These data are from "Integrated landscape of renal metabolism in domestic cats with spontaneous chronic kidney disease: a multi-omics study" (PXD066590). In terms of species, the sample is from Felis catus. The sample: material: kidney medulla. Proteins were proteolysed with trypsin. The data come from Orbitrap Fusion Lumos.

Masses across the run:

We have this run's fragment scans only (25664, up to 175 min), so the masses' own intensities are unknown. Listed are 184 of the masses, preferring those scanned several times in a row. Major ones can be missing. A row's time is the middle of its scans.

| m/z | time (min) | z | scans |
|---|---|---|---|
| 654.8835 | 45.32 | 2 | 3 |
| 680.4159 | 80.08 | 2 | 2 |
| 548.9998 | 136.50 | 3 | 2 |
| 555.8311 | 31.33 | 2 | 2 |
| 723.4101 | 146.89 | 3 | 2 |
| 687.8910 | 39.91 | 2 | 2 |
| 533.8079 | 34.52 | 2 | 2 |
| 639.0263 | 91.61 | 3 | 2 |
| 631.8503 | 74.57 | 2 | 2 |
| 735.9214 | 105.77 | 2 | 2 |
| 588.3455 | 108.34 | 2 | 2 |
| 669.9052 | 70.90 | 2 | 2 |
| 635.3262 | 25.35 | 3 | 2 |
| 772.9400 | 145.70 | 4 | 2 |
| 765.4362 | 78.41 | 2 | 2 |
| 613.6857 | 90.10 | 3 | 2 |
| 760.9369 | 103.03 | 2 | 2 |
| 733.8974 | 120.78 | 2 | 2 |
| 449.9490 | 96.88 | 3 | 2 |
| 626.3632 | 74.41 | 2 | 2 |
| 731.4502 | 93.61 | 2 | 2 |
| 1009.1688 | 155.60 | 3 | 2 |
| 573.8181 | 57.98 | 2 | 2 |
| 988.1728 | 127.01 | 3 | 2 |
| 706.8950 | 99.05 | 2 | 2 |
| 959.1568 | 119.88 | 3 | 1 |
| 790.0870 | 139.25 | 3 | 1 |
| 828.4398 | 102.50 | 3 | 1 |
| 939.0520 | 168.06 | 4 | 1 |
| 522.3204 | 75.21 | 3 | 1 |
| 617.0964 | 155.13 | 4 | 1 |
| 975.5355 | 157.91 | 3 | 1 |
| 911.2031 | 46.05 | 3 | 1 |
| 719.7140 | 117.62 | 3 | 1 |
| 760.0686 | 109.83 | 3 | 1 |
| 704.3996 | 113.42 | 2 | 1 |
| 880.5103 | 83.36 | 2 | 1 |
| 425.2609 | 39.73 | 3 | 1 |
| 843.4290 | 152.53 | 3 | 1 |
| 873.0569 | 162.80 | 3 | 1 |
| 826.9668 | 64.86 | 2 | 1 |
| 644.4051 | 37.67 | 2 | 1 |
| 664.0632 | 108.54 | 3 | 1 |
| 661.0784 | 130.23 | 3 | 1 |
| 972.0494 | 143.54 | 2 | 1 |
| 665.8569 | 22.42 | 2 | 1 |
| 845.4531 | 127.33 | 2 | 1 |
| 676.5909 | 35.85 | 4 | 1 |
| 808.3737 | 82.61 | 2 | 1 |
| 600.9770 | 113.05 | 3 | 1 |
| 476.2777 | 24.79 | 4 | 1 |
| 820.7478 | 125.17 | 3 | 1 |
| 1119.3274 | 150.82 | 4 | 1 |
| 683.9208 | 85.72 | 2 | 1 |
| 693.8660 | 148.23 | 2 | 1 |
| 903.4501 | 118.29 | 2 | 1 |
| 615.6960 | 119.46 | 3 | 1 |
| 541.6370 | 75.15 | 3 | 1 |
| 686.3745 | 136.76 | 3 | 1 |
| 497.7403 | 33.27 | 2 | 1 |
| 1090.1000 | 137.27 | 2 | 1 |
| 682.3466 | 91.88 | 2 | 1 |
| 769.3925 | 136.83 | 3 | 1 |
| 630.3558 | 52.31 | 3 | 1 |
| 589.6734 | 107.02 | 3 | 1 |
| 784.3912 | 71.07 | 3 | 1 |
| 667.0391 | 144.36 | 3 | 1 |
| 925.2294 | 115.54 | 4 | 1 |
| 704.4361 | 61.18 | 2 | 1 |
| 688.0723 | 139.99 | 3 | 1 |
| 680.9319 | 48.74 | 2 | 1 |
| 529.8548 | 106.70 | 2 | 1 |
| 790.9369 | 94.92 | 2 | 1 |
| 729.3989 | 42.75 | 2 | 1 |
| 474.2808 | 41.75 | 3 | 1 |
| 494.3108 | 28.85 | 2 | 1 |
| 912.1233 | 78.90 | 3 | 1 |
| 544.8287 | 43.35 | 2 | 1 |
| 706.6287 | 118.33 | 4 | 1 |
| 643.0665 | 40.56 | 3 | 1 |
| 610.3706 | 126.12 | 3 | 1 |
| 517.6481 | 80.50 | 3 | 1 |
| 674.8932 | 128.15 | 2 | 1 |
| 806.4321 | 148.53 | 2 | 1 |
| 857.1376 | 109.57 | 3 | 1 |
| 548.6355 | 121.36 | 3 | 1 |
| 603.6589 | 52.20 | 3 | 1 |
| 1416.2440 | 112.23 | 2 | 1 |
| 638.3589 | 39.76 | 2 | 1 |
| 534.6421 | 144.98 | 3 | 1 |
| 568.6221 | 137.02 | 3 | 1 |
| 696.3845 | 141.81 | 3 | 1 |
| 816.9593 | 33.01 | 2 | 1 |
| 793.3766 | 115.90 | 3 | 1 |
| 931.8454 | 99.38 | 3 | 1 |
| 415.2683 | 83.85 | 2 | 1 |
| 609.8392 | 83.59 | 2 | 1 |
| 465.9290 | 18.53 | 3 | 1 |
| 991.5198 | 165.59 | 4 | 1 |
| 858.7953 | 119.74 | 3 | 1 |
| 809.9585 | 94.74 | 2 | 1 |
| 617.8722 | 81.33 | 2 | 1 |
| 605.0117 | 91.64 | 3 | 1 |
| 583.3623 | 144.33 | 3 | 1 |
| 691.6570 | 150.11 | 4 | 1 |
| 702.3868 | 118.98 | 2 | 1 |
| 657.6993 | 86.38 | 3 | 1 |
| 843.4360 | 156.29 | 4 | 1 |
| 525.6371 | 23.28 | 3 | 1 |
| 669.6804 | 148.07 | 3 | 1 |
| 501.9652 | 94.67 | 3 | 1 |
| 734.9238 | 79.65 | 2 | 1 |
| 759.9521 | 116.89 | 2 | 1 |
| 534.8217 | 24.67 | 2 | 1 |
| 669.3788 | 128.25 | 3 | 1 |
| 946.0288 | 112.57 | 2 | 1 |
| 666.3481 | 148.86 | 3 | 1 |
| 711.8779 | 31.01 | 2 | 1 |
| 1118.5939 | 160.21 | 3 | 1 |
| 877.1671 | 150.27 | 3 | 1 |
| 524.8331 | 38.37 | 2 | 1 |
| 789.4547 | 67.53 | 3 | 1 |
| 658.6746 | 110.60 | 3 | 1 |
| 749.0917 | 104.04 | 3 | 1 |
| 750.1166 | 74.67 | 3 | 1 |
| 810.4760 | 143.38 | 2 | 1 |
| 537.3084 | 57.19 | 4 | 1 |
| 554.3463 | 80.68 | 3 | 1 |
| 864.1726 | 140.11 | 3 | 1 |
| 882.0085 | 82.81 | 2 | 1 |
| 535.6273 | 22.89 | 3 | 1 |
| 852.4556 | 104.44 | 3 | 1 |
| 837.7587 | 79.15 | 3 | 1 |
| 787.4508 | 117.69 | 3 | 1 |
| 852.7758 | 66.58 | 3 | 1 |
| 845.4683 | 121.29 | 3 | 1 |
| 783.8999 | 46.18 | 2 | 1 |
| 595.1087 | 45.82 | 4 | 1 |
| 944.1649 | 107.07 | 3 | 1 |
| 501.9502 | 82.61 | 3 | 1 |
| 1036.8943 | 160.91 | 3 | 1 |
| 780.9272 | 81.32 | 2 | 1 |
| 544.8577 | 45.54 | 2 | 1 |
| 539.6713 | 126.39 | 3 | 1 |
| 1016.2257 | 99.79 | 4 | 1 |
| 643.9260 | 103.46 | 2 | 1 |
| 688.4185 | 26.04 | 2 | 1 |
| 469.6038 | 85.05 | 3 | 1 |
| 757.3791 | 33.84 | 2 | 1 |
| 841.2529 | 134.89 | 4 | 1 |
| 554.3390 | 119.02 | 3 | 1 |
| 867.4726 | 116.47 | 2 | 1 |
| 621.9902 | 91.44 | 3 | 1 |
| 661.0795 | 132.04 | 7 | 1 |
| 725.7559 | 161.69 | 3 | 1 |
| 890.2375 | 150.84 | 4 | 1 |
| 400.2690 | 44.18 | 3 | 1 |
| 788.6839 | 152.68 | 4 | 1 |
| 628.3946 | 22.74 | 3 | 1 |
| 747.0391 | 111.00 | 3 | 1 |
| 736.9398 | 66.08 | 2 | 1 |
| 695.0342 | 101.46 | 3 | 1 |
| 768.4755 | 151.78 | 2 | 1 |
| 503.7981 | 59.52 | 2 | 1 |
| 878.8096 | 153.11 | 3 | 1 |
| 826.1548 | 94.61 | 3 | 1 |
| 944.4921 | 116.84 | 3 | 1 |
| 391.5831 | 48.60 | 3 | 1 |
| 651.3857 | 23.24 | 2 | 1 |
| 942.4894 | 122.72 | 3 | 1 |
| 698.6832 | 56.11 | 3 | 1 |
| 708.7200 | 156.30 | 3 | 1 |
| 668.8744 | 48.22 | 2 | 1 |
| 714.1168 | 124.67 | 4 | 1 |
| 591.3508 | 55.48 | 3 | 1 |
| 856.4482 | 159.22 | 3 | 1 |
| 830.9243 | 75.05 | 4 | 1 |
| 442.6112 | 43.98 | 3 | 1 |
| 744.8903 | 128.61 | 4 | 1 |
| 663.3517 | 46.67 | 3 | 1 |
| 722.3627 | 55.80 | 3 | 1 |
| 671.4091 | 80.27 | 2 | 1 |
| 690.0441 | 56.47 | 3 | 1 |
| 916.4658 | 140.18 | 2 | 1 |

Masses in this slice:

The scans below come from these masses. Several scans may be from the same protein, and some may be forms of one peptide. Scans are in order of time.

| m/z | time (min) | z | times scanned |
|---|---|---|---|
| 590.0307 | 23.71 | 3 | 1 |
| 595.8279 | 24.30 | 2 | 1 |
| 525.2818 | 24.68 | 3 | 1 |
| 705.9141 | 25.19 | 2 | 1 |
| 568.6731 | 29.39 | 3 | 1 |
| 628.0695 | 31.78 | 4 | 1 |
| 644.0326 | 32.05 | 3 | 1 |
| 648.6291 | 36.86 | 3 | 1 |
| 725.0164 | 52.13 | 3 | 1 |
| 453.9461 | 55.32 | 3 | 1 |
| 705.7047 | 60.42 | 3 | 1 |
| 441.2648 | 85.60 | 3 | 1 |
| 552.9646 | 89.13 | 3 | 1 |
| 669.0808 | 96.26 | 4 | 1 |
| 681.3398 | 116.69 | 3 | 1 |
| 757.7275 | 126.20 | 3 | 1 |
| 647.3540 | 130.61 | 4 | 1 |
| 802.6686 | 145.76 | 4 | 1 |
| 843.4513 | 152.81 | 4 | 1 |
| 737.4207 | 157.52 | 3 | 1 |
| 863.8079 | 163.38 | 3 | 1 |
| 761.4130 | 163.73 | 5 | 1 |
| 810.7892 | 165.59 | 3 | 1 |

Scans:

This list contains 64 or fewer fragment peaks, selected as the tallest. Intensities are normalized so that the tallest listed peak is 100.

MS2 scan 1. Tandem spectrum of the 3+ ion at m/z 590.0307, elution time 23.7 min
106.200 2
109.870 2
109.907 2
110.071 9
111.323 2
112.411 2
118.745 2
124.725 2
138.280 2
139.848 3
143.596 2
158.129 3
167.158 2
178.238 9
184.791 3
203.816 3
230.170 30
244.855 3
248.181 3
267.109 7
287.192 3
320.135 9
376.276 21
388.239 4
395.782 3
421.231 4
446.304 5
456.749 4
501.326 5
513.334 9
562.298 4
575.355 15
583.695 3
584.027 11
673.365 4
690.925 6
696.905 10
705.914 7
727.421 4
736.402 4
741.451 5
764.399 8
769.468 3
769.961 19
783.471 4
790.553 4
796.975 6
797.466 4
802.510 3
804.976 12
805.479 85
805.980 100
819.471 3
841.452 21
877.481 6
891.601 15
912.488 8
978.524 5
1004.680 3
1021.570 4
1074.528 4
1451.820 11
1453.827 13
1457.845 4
Marked peaks: {"376.276": "y1 +K[+229.1629]", "790.553": "y3 +GK[+229.1629]", "395.782": "y3^2+", "891.601": "y4 +T", "446.304": "y4^2+", "1004.680": "y5 +I", "690.925": "y9^2+", "741.451": "y10^2+ +T", "287.192": "b1 +[+229.1629]-G", "388.239": "b2 +T", "562.298": "b4 +SS", "764.399": "b6 +TT", "877.481": "b7 +I", "978.524": "b8 +T", "696.905": "b10^2+ +GK[+229.1629]", "736.402": "a6", "584.027": "precursor-H2O^3+", "230.170": "cleaved tag"}
Rank 1: [+229.1629]-GTSSTTITGK[+229.1629]K[+229.1629]
Confidence: 99%
Competing matches: none close
Protein: Plasminogen (PLG, A0ABI7ZLQ3)

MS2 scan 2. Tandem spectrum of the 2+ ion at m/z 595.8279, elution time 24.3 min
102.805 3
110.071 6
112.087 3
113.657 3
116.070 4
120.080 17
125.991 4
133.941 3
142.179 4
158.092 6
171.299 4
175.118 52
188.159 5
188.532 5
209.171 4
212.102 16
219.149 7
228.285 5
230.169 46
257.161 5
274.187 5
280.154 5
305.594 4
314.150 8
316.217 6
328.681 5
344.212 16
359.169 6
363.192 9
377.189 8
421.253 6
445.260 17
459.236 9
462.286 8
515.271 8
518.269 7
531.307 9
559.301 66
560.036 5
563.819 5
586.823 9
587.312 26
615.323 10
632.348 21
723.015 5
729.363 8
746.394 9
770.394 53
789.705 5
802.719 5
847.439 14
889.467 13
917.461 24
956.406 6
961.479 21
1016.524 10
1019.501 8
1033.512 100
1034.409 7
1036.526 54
Marked peaks: {"175.118": "y1 +R", "274.187": "y2 +V", "421.253": "y3 +F", "632.348": "y5 +PN", "746.394": "y6 +N", "847.439": "y7 +T", "344.212": "b1 +[+229.1629]-N", "445.260": "b2 +T", "559.301": "b3 +N", "770.394": "b5 +PN", "917.461": "b6 +F", "1016.524": "b7 +V", "158.092": "y1-NH3", "257.161": "y2-NH3", "518.269": "y4-NH3", "615.323": "y5-NH3", "729.363": "y6-NH3", "316.217": "a1", "531.307": "a3", "889.467": "a6", "586.823": "precursor-H2O^2+", "587.312": "precursor-NH3^2+", "212.102": "internal NP", "359.169": "internal PNF", "112.087": "R-NH3 immonium", "120.080": "F immonium", "230.169": "cleaved tag"}
Rank 1: [+229.1629]-NTNPNFVR
Confidence: 99%
Competing matches: none close
Protein: Myosin-9 (MYH9, A0ABI7YXZ1)

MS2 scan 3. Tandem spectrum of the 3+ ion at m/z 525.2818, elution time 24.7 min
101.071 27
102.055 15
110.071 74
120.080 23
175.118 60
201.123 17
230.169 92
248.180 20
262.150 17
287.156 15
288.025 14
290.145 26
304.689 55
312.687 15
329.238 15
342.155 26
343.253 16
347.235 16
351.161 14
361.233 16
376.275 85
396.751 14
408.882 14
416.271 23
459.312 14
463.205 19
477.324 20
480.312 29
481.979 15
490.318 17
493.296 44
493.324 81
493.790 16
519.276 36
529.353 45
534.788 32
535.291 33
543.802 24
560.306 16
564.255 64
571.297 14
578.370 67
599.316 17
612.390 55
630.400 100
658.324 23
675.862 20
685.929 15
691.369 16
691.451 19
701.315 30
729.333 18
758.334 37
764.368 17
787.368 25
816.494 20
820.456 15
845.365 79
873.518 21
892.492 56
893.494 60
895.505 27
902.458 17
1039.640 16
Marked peaks: {"175.118": "y1 +R", "463.205": "y3 +C[+57.0215]Q", "564.255": "y4 +T", "701.315": "y5 +H", "351.161": "y5^2+", "758.334": "y6 +G", "845.365": "y7 +S", "329.238": "b1 +[+229.1629]-V", "416.271": "b2 +S", "529.353": "b3 +L", "630.400": "b4 +T", "816.494": "b6 +VS", "873.518": "b7 +G", "342.155": "y5-H2O^2+", "612.390": "b4-H2O", "519.276": "precursor-H2O^3+", "101.071": "Q immonium", "110.071": "H immonium", "230.169": "cleaved tag"}
Rank 1: [+229.1629]-VSLTVSGHTC[+57.0215]QR
Confidence: 99%
Competing matches: none close
Protein: Plasminogen (PLG, A0ABI7ZLQ3)

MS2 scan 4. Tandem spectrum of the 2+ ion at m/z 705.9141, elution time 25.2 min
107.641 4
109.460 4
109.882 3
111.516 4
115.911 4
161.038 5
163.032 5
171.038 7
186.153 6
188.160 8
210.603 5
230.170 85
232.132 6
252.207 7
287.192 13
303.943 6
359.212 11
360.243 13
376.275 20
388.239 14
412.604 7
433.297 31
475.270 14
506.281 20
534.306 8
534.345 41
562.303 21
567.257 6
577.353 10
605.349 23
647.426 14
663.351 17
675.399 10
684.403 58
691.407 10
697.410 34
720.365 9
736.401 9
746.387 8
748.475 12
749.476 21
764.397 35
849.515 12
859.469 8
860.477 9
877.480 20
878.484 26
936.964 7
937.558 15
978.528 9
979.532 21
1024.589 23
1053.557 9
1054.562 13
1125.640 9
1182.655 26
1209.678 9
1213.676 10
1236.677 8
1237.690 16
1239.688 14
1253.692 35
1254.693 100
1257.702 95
Relative to scan 1, this peptide measures about 357.26 Da lighter. The peaks in common include that scan's b1, b2, b4, b6, b7, b8 and y1. Shifted by that mass: that scan's y3 to 433.297 (y2 here), y4 to 534.345 (y3 here), y5 to 647.426 (y4 here).
Marked peaks: {"376.275": "y1 +K[+229.1629]", "433.297": "y2 +G", "534.345": "y3 +T", "647.426": "y4 +I", "748.475": "y5 +T", "849.515": "y6 +T", "287.192": "b1 +[+229.1629]-G", "388.239": "b2 +T", "475.270": "b3 +S", "562.303": "b4 +S", "663.351": "b5 +T", "764.397": "b6 +T", "877.480": "b7 +I", "978.528": "b8 +T", "746.387": "b6-H2O", "859.469": "b7-H2O", "360.243": "a2", "534.306": "a4", "736.401": "a6", "230.170": "cleaved tag", "860.477": "b7-H2O 13C"}
Rank 1: [+229.1629]-GTSSTTITGK[+229.1629]
Confidence: 99%
Competing matches: none close
Protein: Plasminogen (PLG, A0ABI7ZLQ3)

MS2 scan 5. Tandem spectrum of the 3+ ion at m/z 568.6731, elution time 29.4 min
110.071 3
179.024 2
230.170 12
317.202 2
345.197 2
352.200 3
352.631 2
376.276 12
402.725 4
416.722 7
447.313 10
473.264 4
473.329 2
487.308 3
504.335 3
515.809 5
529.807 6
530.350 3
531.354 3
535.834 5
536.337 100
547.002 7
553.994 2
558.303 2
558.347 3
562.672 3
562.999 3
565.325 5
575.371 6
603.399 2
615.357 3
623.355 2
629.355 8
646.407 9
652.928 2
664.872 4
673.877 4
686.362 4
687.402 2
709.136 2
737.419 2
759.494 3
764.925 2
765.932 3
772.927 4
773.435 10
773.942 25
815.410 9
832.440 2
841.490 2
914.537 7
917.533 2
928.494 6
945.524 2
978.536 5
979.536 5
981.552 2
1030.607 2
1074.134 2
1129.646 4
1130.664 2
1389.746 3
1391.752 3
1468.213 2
Marked peaks: {"376.276": "y1 +K[+229.1629]", "447.313": "y2 +A", "575.371": "y3 +Q", "646.407": "y4 +A", "759.494": "y5 +L", "1130.664": "y8 +EEI", "687.402": "y10^2+ +SR", "352.200": "b4^2+", "832.440": "b5 +E", "416.722": "b5^2+", "945.524": "b6 +I", "473.264": "b6^2+", "529.807": "b7^2+ +L", "1129.646": "b8 +A", "565.325": "b8^2+", "629.355": "b9^2+ +Q", "664.872": "b10^2+ +A", "558.347": "y3-NH3", "686.362": "b4-NH3", "815.410": "b5-NH3", "928.494": "b6-NH3", "562.672": "precursor-H2O^3+", "562.999": "precursor-NH3^3+", "230.170": "cleaved tag"}
Rank 1: [+229.1629]-TSREEILAQAK[+229.1629]
Confidence: 99%
Competing matches: none close
Protein: Myosin-9 (MYH9, A0ABI7YXZ1)

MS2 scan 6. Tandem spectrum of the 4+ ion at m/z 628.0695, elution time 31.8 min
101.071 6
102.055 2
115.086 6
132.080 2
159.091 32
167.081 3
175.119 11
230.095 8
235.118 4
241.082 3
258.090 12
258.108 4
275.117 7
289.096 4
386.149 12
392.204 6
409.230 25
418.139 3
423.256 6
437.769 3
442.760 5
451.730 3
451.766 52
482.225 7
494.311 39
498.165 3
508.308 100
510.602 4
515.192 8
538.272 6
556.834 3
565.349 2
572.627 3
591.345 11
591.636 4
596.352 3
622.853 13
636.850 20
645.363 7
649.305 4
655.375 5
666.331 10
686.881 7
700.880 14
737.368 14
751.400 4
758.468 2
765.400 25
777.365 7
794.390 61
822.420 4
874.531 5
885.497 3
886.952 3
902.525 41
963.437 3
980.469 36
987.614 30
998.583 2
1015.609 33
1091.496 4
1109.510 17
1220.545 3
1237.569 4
Marked peaks: {"175.119": "y1 +R", "409.230": "y3 +PH", "538.272": "y4 +E", "666.331": "y5 +Q", "737.368": "y6 +A", "794.390": "y7 +G", "980.469": "y8 +W", "1109.510": "y9 +E", "1237.569": "y10 +Q", "758.468": "b5", "423.256": "b6^2+ +S", "902.525": "b7 +G", "451.766": "b7^2+", "1015.609": "b8 +I", "508.308": "b8^2+", "556.834": "b9^2+ +P", "636.850": "b10^2+ +C[+57.0215]", "700.880": "b11^2+ +Q", "765.400": "b12^2+ +E", "886.952": "b14^2+ +WG", "392.204": "y3-NH3", "649.305": "y5-NH3", "777.365": "y7-NH3", "963.437": "y8-NH3", "482.225": "y8-NH3^2+", "1091.496": "y9-H2O", "1220.545": "y10-NH3", "885.497": "b7-NH3", "442.760": "b7-H2O^2+", "998.583": "b8-NH3", "874.531": "a7", "987.614": "a8", "230.095": "internal PC[+57.0215]-CO", "235.118": "internal PH", "258.090": "internal PC[+57.0215]", "258.108": "internal QE", "289.096": "internal C[+57.0215]Q", "386.149": "internal PC[+57.0215]Q", "418.139": "internal C[+57.0215]QE", "515.192": "internal PC[+57.0215]QE", "101.071": "Q immonium", "102.055": "E immonium", "159.091": "W immonium"}
Rank 1: [+229.1629]-RATTVSGIPC[+57.0215]QEWGAQEPHR
Confidence: 99%
Competing matches: none close
Protein: Plasminogen (PLG, A0ABI7ZLQ3)

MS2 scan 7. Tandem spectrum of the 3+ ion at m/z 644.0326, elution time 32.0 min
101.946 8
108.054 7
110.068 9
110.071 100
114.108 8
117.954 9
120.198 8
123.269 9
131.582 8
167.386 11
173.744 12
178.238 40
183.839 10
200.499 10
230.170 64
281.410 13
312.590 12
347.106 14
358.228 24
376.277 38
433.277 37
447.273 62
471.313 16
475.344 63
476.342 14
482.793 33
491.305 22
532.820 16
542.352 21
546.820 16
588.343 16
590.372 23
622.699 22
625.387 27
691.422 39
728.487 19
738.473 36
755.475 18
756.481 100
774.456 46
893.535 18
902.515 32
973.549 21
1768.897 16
Marked peaks: {"376.277": "y1 +K[+229.1629]", "475.344": "y2 +V", "590.372": "y3 +D", "691.422": "y4 +T", "358.228": "b1 +[+229.1629]-Q", "471.313": "b2 +I", "542.352": "b3 +A", "756.481": "b5 +TL", "893.535": "b6 +H", "447.273": "b6^2+", "482.793": "b7^2+ +A", "546.820": "b8^2+ +Q", "774.456": "y5-CH4SO", "902.515": "y6-CH4SO", "973.549": "y7-CH4SO", "625.387": "b4-H2O", "738.473": "b5-H2O", "728.487": "a5", "622.699": "precursor-CH4SO^3+", "110.071": "H immonium", "230.170": "cleaved tag"}
Rank 1: [+229.1629]-QIATLHAQM[+15.9949]TDVK[+229.1629]
Confidence: 99%
Competing matches: none close
Protein: Myosin-9 (MYH9, A0ABI7YXZ1)

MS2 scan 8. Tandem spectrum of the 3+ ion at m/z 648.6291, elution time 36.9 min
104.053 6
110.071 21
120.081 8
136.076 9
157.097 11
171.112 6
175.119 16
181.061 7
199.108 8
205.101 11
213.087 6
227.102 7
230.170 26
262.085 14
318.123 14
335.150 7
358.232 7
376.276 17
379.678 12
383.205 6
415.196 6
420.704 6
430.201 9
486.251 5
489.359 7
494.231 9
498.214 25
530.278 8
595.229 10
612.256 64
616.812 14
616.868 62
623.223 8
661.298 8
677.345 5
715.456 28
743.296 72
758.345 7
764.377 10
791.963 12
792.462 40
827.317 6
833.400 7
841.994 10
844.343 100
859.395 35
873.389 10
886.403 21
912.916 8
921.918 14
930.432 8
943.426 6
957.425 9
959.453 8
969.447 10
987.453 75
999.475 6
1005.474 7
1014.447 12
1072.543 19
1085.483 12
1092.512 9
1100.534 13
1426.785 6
Marked peaks: {"175.119": "y1 +R", "335.150": "y2 +C[+57.0215]", "498.214": "y3 +Y", "612.256": "y4 +N", "743.296": "y5 +M", "844.343": "y6 +T", "957.425": "y7 +L", "1014.447": "y8 +G", "1085.483": "y9 +A", "873.389": "y14^2+", "921.918": "y15^2+ +P", "199.108": "b2 +TP", "859.395": "b7", "430.201": "b7^2+", "930.432": "b8 +A", "987.453": "b9 +G", "494.231": "b9^2+", "1100.534": "b10 +L", "318.123": "y2-NH3", "595.229": "y4-NH3", "827.317": "y6-NH3", "912.916": "y15-H2O^2+", "969.447": "b9-H2O", "171.112": "a2", "959.453": "a9", "1072.543": "a10", "213.087": "internal PD", "227.102": "internal PE", "383.205": "internal PER", "758.345": "internal PERYPD", "104.053": "M immonium", "136.076": "Y immonium"}
Rank 1: TPERYPDAGLTMNYC[+57.0215]R
Confidence: 99%
Competing matches: none close
Protein: Plasminogen (PLG, A0ABI7ZLQ3)

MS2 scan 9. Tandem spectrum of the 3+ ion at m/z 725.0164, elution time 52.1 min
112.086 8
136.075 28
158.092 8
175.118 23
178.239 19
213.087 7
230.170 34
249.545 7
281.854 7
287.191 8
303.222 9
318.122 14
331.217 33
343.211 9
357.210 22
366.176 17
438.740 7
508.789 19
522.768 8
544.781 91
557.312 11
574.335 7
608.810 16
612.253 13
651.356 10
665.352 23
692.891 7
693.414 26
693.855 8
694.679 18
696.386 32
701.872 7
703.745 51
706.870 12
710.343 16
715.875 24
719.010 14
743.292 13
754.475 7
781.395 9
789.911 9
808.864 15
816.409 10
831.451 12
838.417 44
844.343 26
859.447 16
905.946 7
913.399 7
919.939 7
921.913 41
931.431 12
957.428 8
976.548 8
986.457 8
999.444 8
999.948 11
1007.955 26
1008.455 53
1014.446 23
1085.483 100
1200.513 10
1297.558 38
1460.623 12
Relative to scan 8, the neutral mass is about 229.16 Da heavier. Recurring here: that scan's y1, y4, y5, y6, y7, y8, y9 and y15^2+. Moved by the same mass, divided by the ion's charge: scan 8's b7^2+ to 544.781, b9^2+ to 608.810.
Marked peaks: {"175.118": "y1 +R", "612.253": "y4 +NYC[+57.0215]", "743.292": "y5 +M", "844.343": "y6 +T", "957.428": "y7 +L", "1014.446": "y8 +G", "1085.483": "y9 +A", "1200.513": "y10 +D", "1297.558": "y11 +P", "1460.623": "y12 +Y", "808.864": "y13^2+ +R", "921.913": "y15^2+ +PE", "331.217": "b1 +[+229.1629]-T", "557.312": "b3 +PE", "357.210": "b4^2+ +R", "438.740": "b5^2+ +Y", "544.781": "b7^2+ +PD", "608.810": "b9^2+ +AG", "665.352": "b10^2+ +L", "715.875": "b11^2+ +T", "781.395": "b12^2+ +M", "838.417": "b13^2+ +N", "919.939": "b14^2+ +Y", "158.092": "y1-NH3", "318.122": "y2-NH3", "913.399": "y15-NH3^2+", "696.386": "b4-NH3", "859.447": "b5-NH3", "706.870": "b11-H2O^2+", "303.222": "a1", "719.010": "precursor-H2O^3+", "213.087": "internal PD", "112.086": "R-NH3 immonium", "136.075": "Y immonium", "230.170": "cleaved tag"}
Rank 1: [+229.1629]-TPERYPDAGLTMNYC[+57.0215]R
Confidence: 99%
Competing matches: none close
Protein: Plasminogen (PLG, A0ABI7ZLQ3)

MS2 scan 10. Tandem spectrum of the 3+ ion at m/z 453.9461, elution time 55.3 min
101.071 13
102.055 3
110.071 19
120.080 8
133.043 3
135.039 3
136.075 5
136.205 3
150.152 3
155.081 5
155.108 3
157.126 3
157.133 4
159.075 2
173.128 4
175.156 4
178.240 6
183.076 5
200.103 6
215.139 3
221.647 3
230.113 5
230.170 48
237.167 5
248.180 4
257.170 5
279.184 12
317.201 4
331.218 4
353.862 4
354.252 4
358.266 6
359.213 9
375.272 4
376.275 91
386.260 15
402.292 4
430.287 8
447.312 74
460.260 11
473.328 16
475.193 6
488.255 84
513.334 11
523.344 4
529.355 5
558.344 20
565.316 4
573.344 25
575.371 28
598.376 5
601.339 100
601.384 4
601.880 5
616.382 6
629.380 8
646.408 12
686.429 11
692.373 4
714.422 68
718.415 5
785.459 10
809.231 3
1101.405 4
Against scan 5, the neutral mass is about 344.18 Da lighter. The peaks in common include that scan's y1, y2, y3 and y4. Moved by the same mass: that scan's b5 to 488.255 (b2 here), b6 to 601.339 (b3 here), b8 to 785.459 (b5 here).
Marked peaks: {"376.275": "y1 +K[+229.1629]", "447.312": "y2 +A", "575.371": "y3 +Q", "646.408": "y4 +A", "359.213": "b1 +[+229.1629]-E", "488.255": "b2 +E", "601.339": "b3 +I", "714.422": "b4 +L", "785.459": "b5 +A", "358.266": "y1-H2O", "430.287": "y2-NH3", "558.344": "y3-NH3", "629.380": "y4-NH3", "331.218": "a1", "460.260": "a2", "573.344": "a3", "686.429": "a4", "200.103": "internal AQ", "101.071": "Q immonium", "102.055": "E immonium", "230.170": "cleaved tag"}
Rank 1: [+229.1629]-EEILAQAK[+229.1629]
Confidence: 99%
Competing matches: none close
Protein: Myosin-9 (MYH9, A0ABI7YXZ1)

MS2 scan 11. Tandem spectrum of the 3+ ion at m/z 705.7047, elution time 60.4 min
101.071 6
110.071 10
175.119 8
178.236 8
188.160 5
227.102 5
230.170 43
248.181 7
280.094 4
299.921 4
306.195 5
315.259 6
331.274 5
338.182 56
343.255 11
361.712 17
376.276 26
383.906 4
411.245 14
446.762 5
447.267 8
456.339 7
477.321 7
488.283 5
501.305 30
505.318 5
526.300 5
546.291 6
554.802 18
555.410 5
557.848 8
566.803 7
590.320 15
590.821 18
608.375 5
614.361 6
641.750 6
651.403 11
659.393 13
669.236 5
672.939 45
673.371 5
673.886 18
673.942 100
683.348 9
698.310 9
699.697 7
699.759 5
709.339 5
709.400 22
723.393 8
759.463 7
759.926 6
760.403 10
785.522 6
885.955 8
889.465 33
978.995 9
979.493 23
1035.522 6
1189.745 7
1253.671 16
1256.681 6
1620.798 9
Marked peaks: {"175.119": "y1 +R", "338.182": "y2 +Y", "698.310": "y6", "885.955": "y14^2+", "501.305": "b5^2+", "557.848": "b6^2+ +I", "608.375": "b7^2+ +T", "709.400": "b9^2+ +SD", "759.926": "b10^2+ +T", "889.465": "b13^2+ +SGD", "699.697": "precursor-H2O^3+", "230.170": "cleaved tag"}
Rank 1: [+229.1629]-DLAK[+229.1629]DITSDTSGDYR
Confidence: 99%
Competing matches: none close
Protein: Annexin (ANXA1, A0ABI7YAP7)

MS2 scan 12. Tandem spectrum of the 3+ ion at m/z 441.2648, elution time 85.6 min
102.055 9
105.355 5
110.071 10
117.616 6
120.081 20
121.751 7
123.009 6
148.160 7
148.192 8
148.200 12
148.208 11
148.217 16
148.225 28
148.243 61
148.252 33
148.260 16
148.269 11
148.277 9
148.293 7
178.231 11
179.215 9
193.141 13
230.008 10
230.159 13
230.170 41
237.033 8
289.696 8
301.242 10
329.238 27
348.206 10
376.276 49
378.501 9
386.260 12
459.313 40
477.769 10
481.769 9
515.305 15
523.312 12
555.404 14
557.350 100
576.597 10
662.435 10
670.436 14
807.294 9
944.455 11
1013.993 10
Marked peaks: {"376.276": "y1 +K[+229.1629]", "523.312": "y2 +M[+15.9949]", "329.238": "b1 +[+229.1629]-V", "557.350": "b3 +LD", "670.436": "b4 +L", "459.313": "y2-CH4SO", "301.242": "a1", "102.055": "E immonium", "230.170": "cleaved tag"}
Rank 1: [+229.1629]-VLDLEM[+15.9949]K[+229.1629]
Confidence: 98%
Competing matches: none close
Protein: Annexin (ANXA1, A0ABI7YAP7)

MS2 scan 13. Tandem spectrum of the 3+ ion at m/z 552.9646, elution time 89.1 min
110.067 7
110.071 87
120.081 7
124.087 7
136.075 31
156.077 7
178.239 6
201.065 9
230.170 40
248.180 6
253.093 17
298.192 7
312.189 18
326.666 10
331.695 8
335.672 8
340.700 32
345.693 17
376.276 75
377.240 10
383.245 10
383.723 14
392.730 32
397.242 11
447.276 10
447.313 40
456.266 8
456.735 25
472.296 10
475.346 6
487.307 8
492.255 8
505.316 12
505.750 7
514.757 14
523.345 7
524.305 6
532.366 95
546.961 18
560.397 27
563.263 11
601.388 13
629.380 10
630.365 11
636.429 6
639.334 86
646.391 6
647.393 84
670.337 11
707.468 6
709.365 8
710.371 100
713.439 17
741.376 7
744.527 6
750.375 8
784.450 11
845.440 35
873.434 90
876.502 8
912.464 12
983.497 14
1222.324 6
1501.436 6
Marked peaks: {"376.276": "y1 +K[+229.1629]", "475.346": "y2 +V", "532.366": "y3 +G", "647.393": "y4 +N[+0.9840]", "784.450": "y5 +H", "392.730": "y5^2+", "377.240": "b1 +[+229.1629]-F", "524.305": "b2 +F", "639.334": "b3 +D", "710.371": "b4 +A", "873.434": "b5 +Y", "505.750": "b6^2+ +H", "563.263": "b7^2+ +N[+0.9840]", "629.380": "y4-H2O", "630.365": "y4-NH3", "845.440": "a5", "546.961": "precursor-H2O^3+", "253.093": "internal HN[+0.9840]", "110.071": "H immonium", "120.081": "F immonium", "136.075": "Y immonium", "230.170": "cleaved tag"}
Rank 1: [+229.1629]-FFDAYHN[+0.9840]GVK[+229.1629]
Confidence: 99%
Competing matches: none close
Protein: Hydroxysteroid 17-beta dehydrogenase 6 (HSD17B6, A0ABI7X751)

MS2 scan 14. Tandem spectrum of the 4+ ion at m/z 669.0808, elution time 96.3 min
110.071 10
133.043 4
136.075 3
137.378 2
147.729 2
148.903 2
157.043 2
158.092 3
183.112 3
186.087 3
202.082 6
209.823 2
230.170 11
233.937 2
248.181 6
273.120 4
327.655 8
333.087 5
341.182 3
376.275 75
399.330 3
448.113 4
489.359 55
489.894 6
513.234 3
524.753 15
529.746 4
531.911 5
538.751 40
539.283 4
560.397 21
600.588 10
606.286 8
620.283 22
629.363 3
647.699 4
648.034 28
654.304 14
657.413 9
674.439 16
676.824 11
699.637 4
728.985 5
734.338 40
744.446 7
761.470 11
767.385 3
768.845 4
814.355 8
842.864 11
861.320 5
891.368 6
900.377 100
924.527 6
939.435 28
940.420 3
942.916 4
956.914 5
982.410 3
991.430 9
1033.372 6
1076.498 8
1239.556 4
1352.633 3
Marked peaks: {"376.275": "y1 +K[+229.1629]", "489.359": "y2 +L", "560.397": "y3 +A", "674.439": "y4 +N", "761.470": "y5 +S", "654.304": "b4", "327.655": "b4^2+", "767.385": "b5 +L", "939.435": "b7 +GD", "1076.498": "b8 +H", "538.751": "b8^2+", "1239.556": "b9 +Y", "620.283": "b9^2+", "1352.633": "b10 +L", "676.824": "b10^2+", "734.338": "b11^2+ +D", "489.894": "b11^3+", "814.355": "b12^2+ +C[+57.0215]", "842.864": "b13^2+ +G", "900.377": "b14^2+ +D", "600.588": "b14^3+", "956.914": "b15^2+ +L", "728.985": "b18^3+ +SNA", "657.413": "y4-NH3", "744.446": "y5-NH3", "529.746": "b8-H2O^2+", "891.368": "b14-H2O^2+", "991.430": "b16-H2O^2+", "158.092": "internal NA-CO", "186.087": "internal NA", "202.082": "internal SN", "273.120": "internal SNA", "333.087": "internal DC[+57.0215]G", "448.113": "internal DC[+57.0215]GD", "110.071": "H immonium", "133.043": "C(cam) immonium", "136.075": "Y immonium", "230.170": "cleaved tag"}
Rank 1: [+229.1629]-GHDDLGDHYLDC[+57.0215]GDLSNALK[+229.1629]
Confidence: 99%
Competing matches: none close
Protein: PCI domain-containing protein (GPS1, A0ABI7XVV1)

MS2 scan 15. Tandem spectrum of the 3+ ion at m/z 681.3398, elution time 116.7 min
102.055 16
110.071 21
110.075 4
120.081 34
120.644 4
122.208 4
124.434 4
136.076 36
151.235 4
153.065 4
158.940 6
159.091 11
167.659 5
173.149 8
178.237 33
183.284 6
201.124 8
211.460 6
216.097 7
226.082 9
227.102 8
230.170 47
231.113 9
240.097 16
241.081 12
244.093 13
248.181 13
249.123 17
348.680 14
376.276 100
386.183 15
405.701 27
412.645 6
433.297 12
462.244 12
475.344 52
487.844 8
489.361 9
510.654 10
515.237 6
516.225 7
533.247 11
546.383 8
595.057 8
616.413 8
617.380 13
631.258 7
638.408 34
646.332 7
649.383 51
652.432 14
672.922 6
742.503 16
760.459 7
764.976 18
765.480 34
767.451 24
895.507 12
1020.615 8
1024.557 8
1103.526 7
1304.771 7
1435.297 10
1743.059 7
Marked peaks: {"376.276": "y1 +K[+229.1629]", "475.344": "y2 +V", "638.408": "y3 +Y", "767.451": "y4 +E", "895.507": "y5 +Q", "1024.557": "y6 +E", "386.183": "b3 +QAW", "533.247": "b4 +F", "646.332": "b5 +I", "515.237": "b4-H2O", "516.225": "b4-NH3", "102.055": "E immonium", "120.081": "F immonium", "136.076": "Y immonium", "159.091": "W immonium", "230.170": "cleaved tag"}
Rank 1: QAWFIENEEQEYVK[+229.1629]
Confidence: 99%
Competing matches: none close
Protein: Annexin (ANXA1, A0ABI7YAP7)

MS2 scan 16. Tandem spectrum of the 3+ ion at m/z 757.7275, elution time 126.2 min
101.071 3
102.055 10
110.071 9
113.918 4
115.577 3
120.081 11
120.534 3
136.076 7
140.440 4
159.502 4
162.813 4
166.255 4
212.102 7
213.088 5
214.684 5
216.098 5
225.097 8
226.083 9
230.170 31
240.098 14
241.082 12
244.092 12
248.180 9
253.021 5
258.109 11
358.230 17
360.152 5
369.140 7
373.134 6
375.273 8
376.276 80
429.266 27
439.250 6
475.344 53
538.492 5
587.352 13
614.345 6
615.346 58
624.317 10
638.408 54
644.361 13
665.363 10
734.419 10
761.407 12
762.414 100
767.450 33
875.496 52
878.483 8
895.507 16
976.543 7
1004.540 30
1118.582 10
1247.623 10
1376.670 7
Against scan 15, the neutral mass is about 229.16 Da heavier. Shared peaks include scan 15's y1, y2, y3, y4 and y5. Shifted by that mass: scan 15's b3 to 615.346, b4 to 762.414, b5 to 875.496.
Marked peaks: {"376.276": "y1 +K[+229.1629]", "475.344": "y2 +V", "638.408": "y3 +Y", "767.450": "y4 +E", "895.507": "y5 +Q", "358.230": "b1 +[+229.1629]-Q", "429.266": "b2 +A", "615.346": "b3 +W", "762.414": "b4 +F", "875.496": "b5 +I", "1004.540": "b6 +E", "1118.582": "b7 +N", "1247.623": "b8 +E", "1376.670": "b9 +E", "878.483": "y5-NH3", "439.250": "y5-H2O^2+", "587.352": "a3", "734.419": "a4", "976.543": "a6", "216.098": "internal EN-CO", "226.083": "internal EN-H2O", "240.098": "internal EQ-H2O", "244.092": "internal EN", "258.109": "internal EQ", "373.134": "internal ENE", "101.071": "Q immonium", "102.055": "E immonium", "120.081": "F immonium", "136.076": "Y immonium", "230.170": "cleaved tag"}
Rank 1: [+229.1629]-QAWFIENEEQEYVK[+229.1629]
Confidence: 99%
Competing matches: none close
Protein: Annexin (ANXA1, A0ABI7YAP7)

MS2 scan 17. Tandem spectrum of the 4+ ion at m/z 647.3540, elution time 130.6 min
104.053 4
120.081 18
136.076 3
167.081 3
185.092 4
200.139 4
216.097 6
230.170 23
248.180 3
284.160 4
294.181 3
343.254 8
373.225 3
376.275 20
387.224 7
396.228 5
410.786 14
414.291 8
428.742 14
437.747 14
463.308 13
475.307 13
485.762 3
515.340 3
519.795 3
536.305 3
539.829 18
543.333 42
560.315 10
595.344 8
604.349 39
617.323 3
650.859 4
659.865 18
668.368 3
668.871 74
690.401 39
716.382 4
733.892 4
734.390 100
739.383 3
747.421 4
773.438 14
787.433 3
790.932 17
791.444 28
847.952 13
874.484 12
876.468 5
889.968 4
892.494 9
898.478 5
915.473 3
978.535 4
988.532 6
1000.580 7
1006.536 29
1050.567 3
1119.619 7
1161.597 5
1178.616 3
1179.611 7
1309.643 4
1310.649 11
Marked peaks: {"376.275": "y1 +K[+229.1629]", "463.308": "y2 +S", "410.786": "y3^2+ +K[+229.1629]", "475.307": "y4^2+ +E", "539.829": "y5^2+ +E", "604.349": "y6^2+ +E", "668.871": "y7^2+ +E", "734.390": "y8^2+ +M", "790.932": "y9^2+ +L", "847.952": "y10^2+ +N", "898.478": "y11^2+ +T", "343.254": "b1 +[+229.1629]-I", "414.291": "b2 +A", "543.333": "b3 +E", "690.401": "b4 +F", "791.444": "b5 +T", "892.494": "b6 +T", "1006.536": "b7 +N", "1119.619": "b8 +L", "595.344": "y6-H2O^2+", "659.865": "y7-H2O^2+", "889.968": "y11-NH3^2+", "773.438": "b5-H2O", "874.484": "b6-H2O", "988.532": "b7-H2O", "515.340": "a3", "216.097": "internal TN", "104.053": "M immonium", "120.081": "F immonium", "230.170": "cleaved tag"}
Rank 1: [+229.1629]-IAEFTTNLMEEEEK[+229.1629]SK[+229.1629]
Confidence: 99%
Competing matches: none close
Protein: Myosin-9 (MYH9, A0ABI7YXZ1)

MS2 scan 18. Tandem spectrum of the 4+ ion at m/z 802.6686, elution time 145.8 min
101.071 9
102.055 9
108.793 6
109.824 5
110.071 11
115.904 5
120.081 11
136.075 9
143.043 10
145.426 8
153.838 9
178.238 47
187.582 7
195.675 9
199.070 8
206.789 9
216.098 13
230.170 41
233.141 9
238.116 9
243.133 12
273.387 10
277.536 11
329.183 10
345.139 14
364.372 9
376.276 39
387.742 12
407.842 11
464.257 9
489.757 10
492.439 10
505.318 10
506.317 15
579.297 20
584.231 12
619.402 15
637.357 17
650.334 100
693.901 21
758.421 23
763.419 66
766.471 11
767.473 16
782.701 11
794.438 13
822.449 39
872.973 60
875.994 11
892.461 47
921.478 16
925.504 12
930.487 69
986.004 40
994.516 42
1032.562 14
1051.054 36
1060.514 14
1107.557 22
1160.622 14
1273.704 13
Marked peaks: {"376.276": "y1 +K[+229.1629]", "387.742": "y4^2+ +NRQ", "1032.562": "y6 +EE", "1160.622": "y7 +Q", "1273.704": "y8 +L", "637.357": "y8^2+", "693.901": "y9^2+ +L", "758.421": "y10^2+ +E", "822.449": "y11^2+ +Q", "872.973": "y12^2+ +T", "930.487": "y13^2+ +D", "994.516": "y14^2+ +Q", "1051.054": "y15^2+ +L", "579.297": "b3 +[+229.1629]-DFS", "650.334": "b4 +A", "763.419": "b5 +L", "892.461": "b6 +E", "1107.557": "b8 +SQ", "921.478": "y13-H2O^2+", "986.004": "y14-NH3^2+", "216.098": "internal SQ", "243.133": "internal LE", "329.183": "internal SQL", "345.139": "internal ESQ", "101.071": "Q immonium", "102.055": "E immonium", "120.081": "F immonium", "230.170": "cleaved tag"}
Rank 1: [+229.1629]-DFSALESQLQDTQELLQEENRQK[+229.1629]
Confidence: 99%
Competing matches: none close
Protein: Myosin-9 (MYH9, A0ABI7YXZ1)

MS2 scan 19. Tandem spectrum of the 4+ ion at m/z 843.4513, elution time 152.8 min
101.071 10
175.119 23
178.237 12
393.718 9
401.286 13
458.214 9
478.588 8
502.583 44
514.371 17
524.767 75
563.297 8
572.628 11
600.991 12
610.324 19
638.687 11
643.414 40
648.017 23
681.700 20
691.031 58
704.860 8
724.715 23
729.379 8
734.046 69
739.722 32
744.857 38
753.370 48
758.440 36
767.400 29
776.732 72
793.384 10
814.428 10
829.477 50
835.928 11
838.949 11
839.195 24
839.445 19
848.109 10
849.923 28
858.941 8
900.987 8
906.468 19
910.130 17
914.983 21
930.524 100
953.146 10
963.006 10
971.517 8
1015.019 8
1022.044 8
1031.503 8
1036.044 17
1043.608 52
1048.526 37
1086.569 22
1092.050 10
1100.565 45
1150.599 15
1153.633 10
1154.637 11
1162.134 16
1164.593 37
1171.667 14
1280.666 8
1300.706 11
Marked peaks: {"175.119": "y1 +R", "401.286": "y3 +LI", "514.371": "y4 +I", "643.414": "y5 +E", "758.440": "y6 +D", "829.477": "y7 +A", "930.524": "y8 +T", "1043.608": "y9 +L", "1171.667": "y10 +Q", "1300.706": "y11 +E", "1162.134": "y19^2+", "393.718": "b5^2+", "1048.526": "b7 +FD", "524.767": "b7^2+", "753.370": "b10^2+ +WRD", "502.583": "b10^3+", "572.628": "b12^3+ +PL", "914.983": "b13^2+ +L", "610.324": "b13^3+", "971.517": "b14^2+ +L", "648.017": "b14^3+", "1036.044": "b15^2+ +E", "691.031": "b15^3+", "1100.565": "b16^2+ +E", "734.046": "b16^3+", "1164.593": "b17^2+ +Q", "776.732": "b17^3+", "814.428": "b18^3+ +L", "848.109": "b19^3+ +T", "910.130": "b21^3+ +AD", "953.146": "b22^3+ +E", "1154.637": "y10-NH3", "1153.633": "y19-NH3^2+", "1031.503": "b7-NH3", "744.857": "b10-NH3^2+", "793.384": "b11-NH3^2+", "849.923": "b12-NH3^2+", "906.468": "b13-NH3^2+", "963.006": "b14-NH3^2+", "1092.050": "b16-NH3^2+", "838.949": "precursor-H2O^4+", "839.195": "precursor-NH3^4+", "458.214": "internal DWR", "101.071": "Q immonium", "839.445": "precursor-NH3^4+ 13C"}
Rank 1: [+229.1629]-SSRPEFDWRDPLLLEEQLTADEILIR
Confidence: 99%
Competing matches: none close
Protein: Glutaryl-CoA dehydrogenase, mitochondrial (GCDH, A0ABI8ART4)

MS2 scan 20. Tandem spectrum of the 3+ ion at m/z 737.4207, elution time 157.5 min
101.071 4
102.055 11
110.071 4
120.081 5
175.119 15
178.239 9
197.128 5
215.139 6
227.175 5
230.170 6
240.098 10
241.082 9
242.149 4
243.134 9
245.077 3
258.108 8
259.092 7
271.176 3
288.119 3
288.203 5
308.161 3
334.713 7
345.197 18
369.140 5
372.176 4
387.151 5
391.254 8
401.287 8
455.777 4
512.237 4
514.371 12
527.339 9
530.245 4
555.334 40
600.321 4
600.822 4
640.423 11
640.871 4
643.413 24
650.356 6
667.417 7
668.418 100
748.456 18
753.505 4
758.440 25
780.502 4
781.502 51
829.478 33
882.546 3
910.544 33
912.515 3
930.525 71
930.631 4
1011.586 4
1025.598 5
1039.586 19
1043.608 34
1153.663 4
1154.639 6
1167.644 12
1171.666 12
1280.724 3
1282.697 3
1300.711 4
Relative to scan 19, the neutral mass is about 1160.54 Da lighter. Shared peaks include that scan's y4, y5, y6, y7, y8, y9, y10 and y11.
Marked peaks: {"175.119": "y1 +R", "288.203": "y2 +I", "401.287": "y3 +L", "514.371": "y4 +I", "643.413": "y5 +E", "758.440": "y6 +D", "829.478": "y7 +A", "930.525": "y8 +T", "1043.608": "y9 +L", "1171.666": "y10 +Q", "1300.711": "y11 +E", "345.197": "b1 +[+229.1629]-D", "555.334": "b3 +PL", "668.418": "b4 +L", "781.502": "b5 +L", "910.544": "b6 +E", "1039.586": "b7 +E", "1167.644": "b8 +Q", "1280.724": "b9 +L", "271.176": "y2-NH3", "912.515": "y8-H2O", "1025.598": "y9-H2O", "1153.663": "y10-H2O", "1154.639": "y10-NH3", "1282.697": "y11-H2O", "527.339": "a3", "640.423": "a4", "753.505": "a5", "882.546": "a6", "1011.586": "a7", "197.128": "internal LT-H2O", "215.139": "internal LT", "227.175": "internal LL", "240.098": "internal EQ-H2O", "241.082": "internal EE-H2O", "242.149": "internal QL", "243.134": "internal LE", "245.077": "internal DE", "258.108": "internal EQ", "259.092": "internal EE", "288.119": "internal TAD", "369.140": "internal EEQ-H2O", "372.176": "internal LEE", "387.151": "internal EEQ", "101.071": "Q immonium", "102.055": "E immonium", "230.170": "cleaved tag"}
Rank 1: [+229.1629]-DPLLLEEQLTADEILIR
Confidence: 99%
Competing matches: none close
Protein: Glutaryl-CoA dehydrogenase, mitochondrial (GCDH, A0ABI8ART4)

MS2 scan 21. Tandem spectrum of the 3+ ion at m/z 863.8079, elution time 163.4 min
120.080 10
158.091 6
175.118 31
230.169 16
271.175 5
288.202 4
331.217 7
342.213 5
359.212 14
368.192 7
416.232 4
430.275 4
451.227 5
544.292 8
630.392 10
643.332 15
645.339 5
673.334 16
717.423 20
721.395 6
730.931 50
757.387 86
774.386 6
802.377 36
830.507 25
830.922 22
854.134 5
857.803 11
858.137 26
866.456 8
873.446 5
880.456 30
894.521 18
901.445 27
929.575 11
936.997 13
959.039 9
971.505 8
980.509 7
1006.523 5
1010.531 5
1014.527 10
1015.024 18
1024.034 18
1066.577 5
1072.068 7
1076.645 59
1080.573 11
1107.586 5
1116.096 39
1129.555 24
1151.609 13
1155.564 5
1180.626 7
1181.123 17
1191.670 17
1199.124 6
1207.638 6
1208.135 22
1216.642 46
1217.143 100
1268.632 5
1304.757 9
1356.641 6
Marked peaks: {"175.118": "y1 +R", "288.202": "y2 +L", "430.275": "y4 +AA", "630.392": "y6 +SL", "717.423": "y7 +S", "830.507": "y8 +L", "929.575": "y9 +V", "1076.645": "y10 +F", "1191.670": "y11 +D", "1304.757": "y12 +L", "730.931": "y13^2+ +R", "894.521": "y16^2+ +VLD", "959.039": "y17^2+ +E", "359.212": "b1 +[+229.1629]-E", "416.232": "b2 +G", "544.292": "b3 +Q", "673.334": "b4 +E", "802.377": "b5 +E", "901.445": "b6 +V", "1014.527": "b7 +L", "1129.555": "b8 +D", "643.332": "b9^2+ +R", "757.387": "b11^2+ +LD", "830.922": "b12^2+ +F", "880.456": "b13^2+ +V", "936.997": "b14^2+ +L", "980.509": "b15^2+ +S", "1024.034": "b16^2+ +S", "1080.573": "b17^2+ +L", "1116.096": "b18^2+ +A", "1151.609": "b19^2+ +A", "158.091": "y1-NH3", "271.175": "y2-NH3", "342.213": "y3-NH3", "1268.632": "b9-NH3", "971.505": "b15-H2O^2+", "1015.024": "b16-H2O^2+", "1107.586": "b18-NH3^2+", "331.217": "a1", "645.339": "a4", "774.386": "a5", "873.446": "a6", "857.803": "precursor-H2O^3+", "858.137": "precursor-NH3^3+", "120.080": "F immonium", "230.169": "cleaved tag"}
Rank 1: [+229.1629]-EGQEEVLDRLDFVLSSLAALR
Confidence: 99%
Competing matches: none close
Protein: Regulator of microtubule dynamics protein 3 (RMDN3, A0ABI7XJ25)

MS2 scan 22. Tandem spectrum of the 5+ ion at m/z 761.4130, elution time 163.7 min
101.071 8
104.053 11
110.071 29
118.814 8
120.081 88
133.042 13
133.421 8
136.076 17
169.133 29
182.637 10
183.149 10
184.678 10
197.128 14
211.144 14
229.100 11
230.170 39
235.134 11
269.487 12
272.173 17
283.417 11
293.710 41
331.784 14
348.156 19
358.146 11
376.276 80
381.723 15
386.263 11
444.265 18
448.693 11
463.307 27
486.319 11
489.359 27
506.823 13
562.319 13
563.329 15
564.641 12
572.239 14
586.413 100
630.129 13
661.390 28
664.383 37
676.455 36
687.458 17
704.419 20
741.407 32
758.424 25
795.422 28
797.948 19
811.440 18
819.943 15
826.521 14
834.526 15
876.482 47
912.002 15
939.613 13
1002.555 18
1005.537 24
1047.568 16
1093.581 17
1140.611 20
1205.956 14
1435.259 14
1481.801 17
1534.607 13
Marked peaks: {"376.276": "y1 +K[+229.1629]", "489.359": "y2 +I", "586.413": "y3 +P", "293.710": "y3^2+", "687.458": "y4 +T", "834.526": "y5 +F", "758.424": "b5", "1002.555": "b7 +PF", "819.943": "b13^2+", "876.482": "b14^2+ +L", "506.823": "y7-H2O^2+", "741.407": "b5-NH3", "169.133": "internal PV-CO", "183.149": "internal LP-CO", "197.128": "internal PV", "211.144": "internal LP", "101.071": "Q immonium", "110.071": "H immonium", "120.081": "F immonium", "133.042": "C(cam) immonium", "230.170": "cleaved tag"}
Rank 1: [+229.1629]-QIETGPFLEAVSHLPPFFDC[+57.0215]LGSPVFTPIK[+229.1629] as its M+1 isotope
Confidence: 90%
Competing matches: none close
Protein: Glycolipid transfer protein (GLTP, A0ABI7Y583)

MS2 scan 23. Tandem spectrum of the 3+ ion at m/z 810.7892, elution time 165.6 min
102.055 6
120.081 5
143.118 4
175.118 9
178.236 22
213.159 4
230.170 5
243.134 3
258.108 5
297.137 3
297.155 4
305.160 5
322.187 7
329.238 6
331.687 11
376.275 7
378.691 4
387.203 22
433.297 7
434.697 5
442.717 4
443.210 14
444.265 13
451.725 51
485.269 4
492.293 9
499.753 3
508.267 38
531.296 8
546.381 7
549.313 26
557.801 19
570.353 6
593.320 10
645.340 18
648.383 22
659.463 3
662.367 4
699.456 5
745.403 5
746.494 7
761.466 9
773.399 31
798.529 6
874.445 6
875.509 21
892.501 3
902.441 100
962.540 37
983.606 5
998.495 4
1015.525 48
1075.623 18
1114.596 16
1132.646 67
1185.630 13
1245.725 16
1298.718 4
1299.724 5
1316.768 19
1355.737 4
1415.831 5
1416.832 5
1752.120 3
Marked peaks: {"175.118": "y1 +R", "322.187": "y2 +F", "492.293": "y4 +GI", "549.313": "y5 +G", "648.383": "y6 +V", "761.466": "y7 +L", "875.509": "y8 +N", "962.540": "y9 +S", "1075.623": "y10 +L", "1132.646": "y11 +G", "1245.725": "y12 +L", "1316.768": "y13 +A", "1415.831": "y14 +V", "329.238": "b1 +[+229.1629]-V", "444.265": "b2 +D", "531.296": "b3 +S", "645.340": "b4 +N", "773.399": "b5 +Q", "902.441": "b6 +E", "1015.525": "b7 +L", "1114.596": "b8 +V", "1185.630": "b9 +A", "1298.718": "b10 +L", "1355.737": "b11 +G", "305.160": "y2-NH3", "998.495": "b7-NH3", "745.403": "a5", "874.445": "a6", "213.159": "internal LV", "243.134": "internal EL", "258.108": "internal QE", "102.055": "E immonium", "120.081": "F immonium", "230.170": "cleaved tag", "1299.724": "b10 13C", "1416.832": "y14 13C"}
Rank 1: [+229.1629]-VDSNQELVALGLSNLVGGIFR
Confidence: 99%
Competing matches: none close
Protein: Solute carrier family 26 member 6 (A0ABI8ACV7)

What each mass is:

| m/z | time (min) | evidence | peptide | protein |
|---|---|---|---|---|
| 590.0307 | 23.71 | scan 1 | [+229.1629]-GTSSTTITGK[+229.1629]K[+229.1629] | PLG |
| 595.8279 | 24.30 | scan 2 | [+229.1629]-NTNPNFVR | MYH9 |
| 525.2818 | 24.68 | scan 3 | [+229.1629]-VSLTVSGHTC[+57.0215]QR | PLG |
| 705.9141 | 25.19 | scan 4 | [+229.1629]-GTSSTTITGK[+229.1629] | PLG |
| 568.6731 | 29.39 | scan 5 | [+229.1629]-TSREEILAQAK[+229.1629] | MYH9 |
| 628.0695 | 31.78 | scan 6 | [+229.1629]-RATTVSGIPC[+57.0215]QEWGAQEPHR | PLG |
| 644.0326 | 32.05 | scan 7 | [+229.1629]-QIATLHAQM[+15.9949]TDVK[+229.1629] | MYH9 |
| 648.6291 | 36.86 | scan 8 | TPERYPDAGLTMNYC[+57.0215]R | PLG |
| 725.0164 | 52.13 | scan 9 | [+229.1629]-TPERYPDAGLTMNYC[+57.0215]R | PLG |
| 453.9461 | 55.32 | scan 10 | [+229.1629]-EEILAQAK[+229.1629] | MYH9 |
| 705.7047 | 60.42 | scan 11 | [+229.1629]-DLAK[+229.1629]DITSDTSGDYR | ANXA1 |
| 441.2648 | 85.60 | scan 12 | [+229.1629]-VLDLEM[+15.9949]K[+229.1629] | ANXA1 |
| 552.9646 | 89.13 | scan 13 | [+229.1629]-FFDAYHN[+0.9840]GVK[+229.1629] | HSD17B6 |
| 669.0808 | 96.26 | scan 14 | [+229.1629]-GHDDLGDHYLDC[+57.0215]GDLSNALK[+229.1629] | GPS1 |
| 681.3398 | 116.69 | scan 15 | QAWFIENEEQEYVK[+229.1629] | ANXA1 |
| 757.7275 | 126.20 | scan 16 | [+229.1629]-QAWFIENEEQEYVK[+229.1629] | ANXA1 |
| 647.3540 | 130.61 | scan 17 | [+229.1629]-IAEFTTNLMEEEEK[+229.1629]SK[+229.1629] | MYH9 |
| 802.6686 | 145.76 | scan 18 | [+229.1629]-DFSALESQLQDTQELLQEENRQK[+229.1629] | MYH9 |
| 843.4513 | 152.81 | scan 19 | [+229.1629]-SSRPEFDWRDPLLLEEQLTADEILIR | GCDH |
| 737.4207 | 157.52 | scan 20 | [+229.1629]-DPLLLEEQLTADEILIR | GCDH |
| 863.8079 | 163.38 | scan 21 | [+229.1629]-EGQEEVLDRLDFVLSSLAALR | RMDN3 |
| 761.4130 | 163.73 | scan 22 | [+229.1629]-QIETGPFLEAVSHLPPFFDC[+57.0215]LGSPVFTPIK[+229.1629] as its M+1 isotope | GLTP |
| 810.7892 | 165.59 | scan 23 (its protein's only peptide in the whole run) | [+229.1629]-VDSNQELVALGLSNLVGGIFR | Solute carrier family 26 member 6 (A0ABI8ACV7) (rests on one peptide) |

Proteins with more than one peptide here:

- Scans 1, 3, 4, 6, 8 and 9: 5 peptides of Plasminogen (PLG, A0ABI7ZLQ3). These scans cover residues 287-298, 389-399, 414-429 and 495-514 of its 812 residues.
- Scans 2, 5, 7, 10, 17 and 18: 6 peptides of Myosin-9 (MYH9, A0ABI7YXZ1). These scans cover residues 684-691, 1022-1037, 1323-1345, 1379-1391 and 1680-1690 of its 1981 residues.
- Scans 11, 12, 15 and 16: 3 peptides of Annexin (ANXA1, A0ABI7YAP7). These scans cover residues 29-42, 182-196 and 270-276 of its 364 residues.
- Scans 19 and 20: 2 peptides of Glutaryl-CoA dehydrogenase, mitochondrial (GCDH, A0ABI8ART4). These scans cover residues 43-68 of its 438 residues.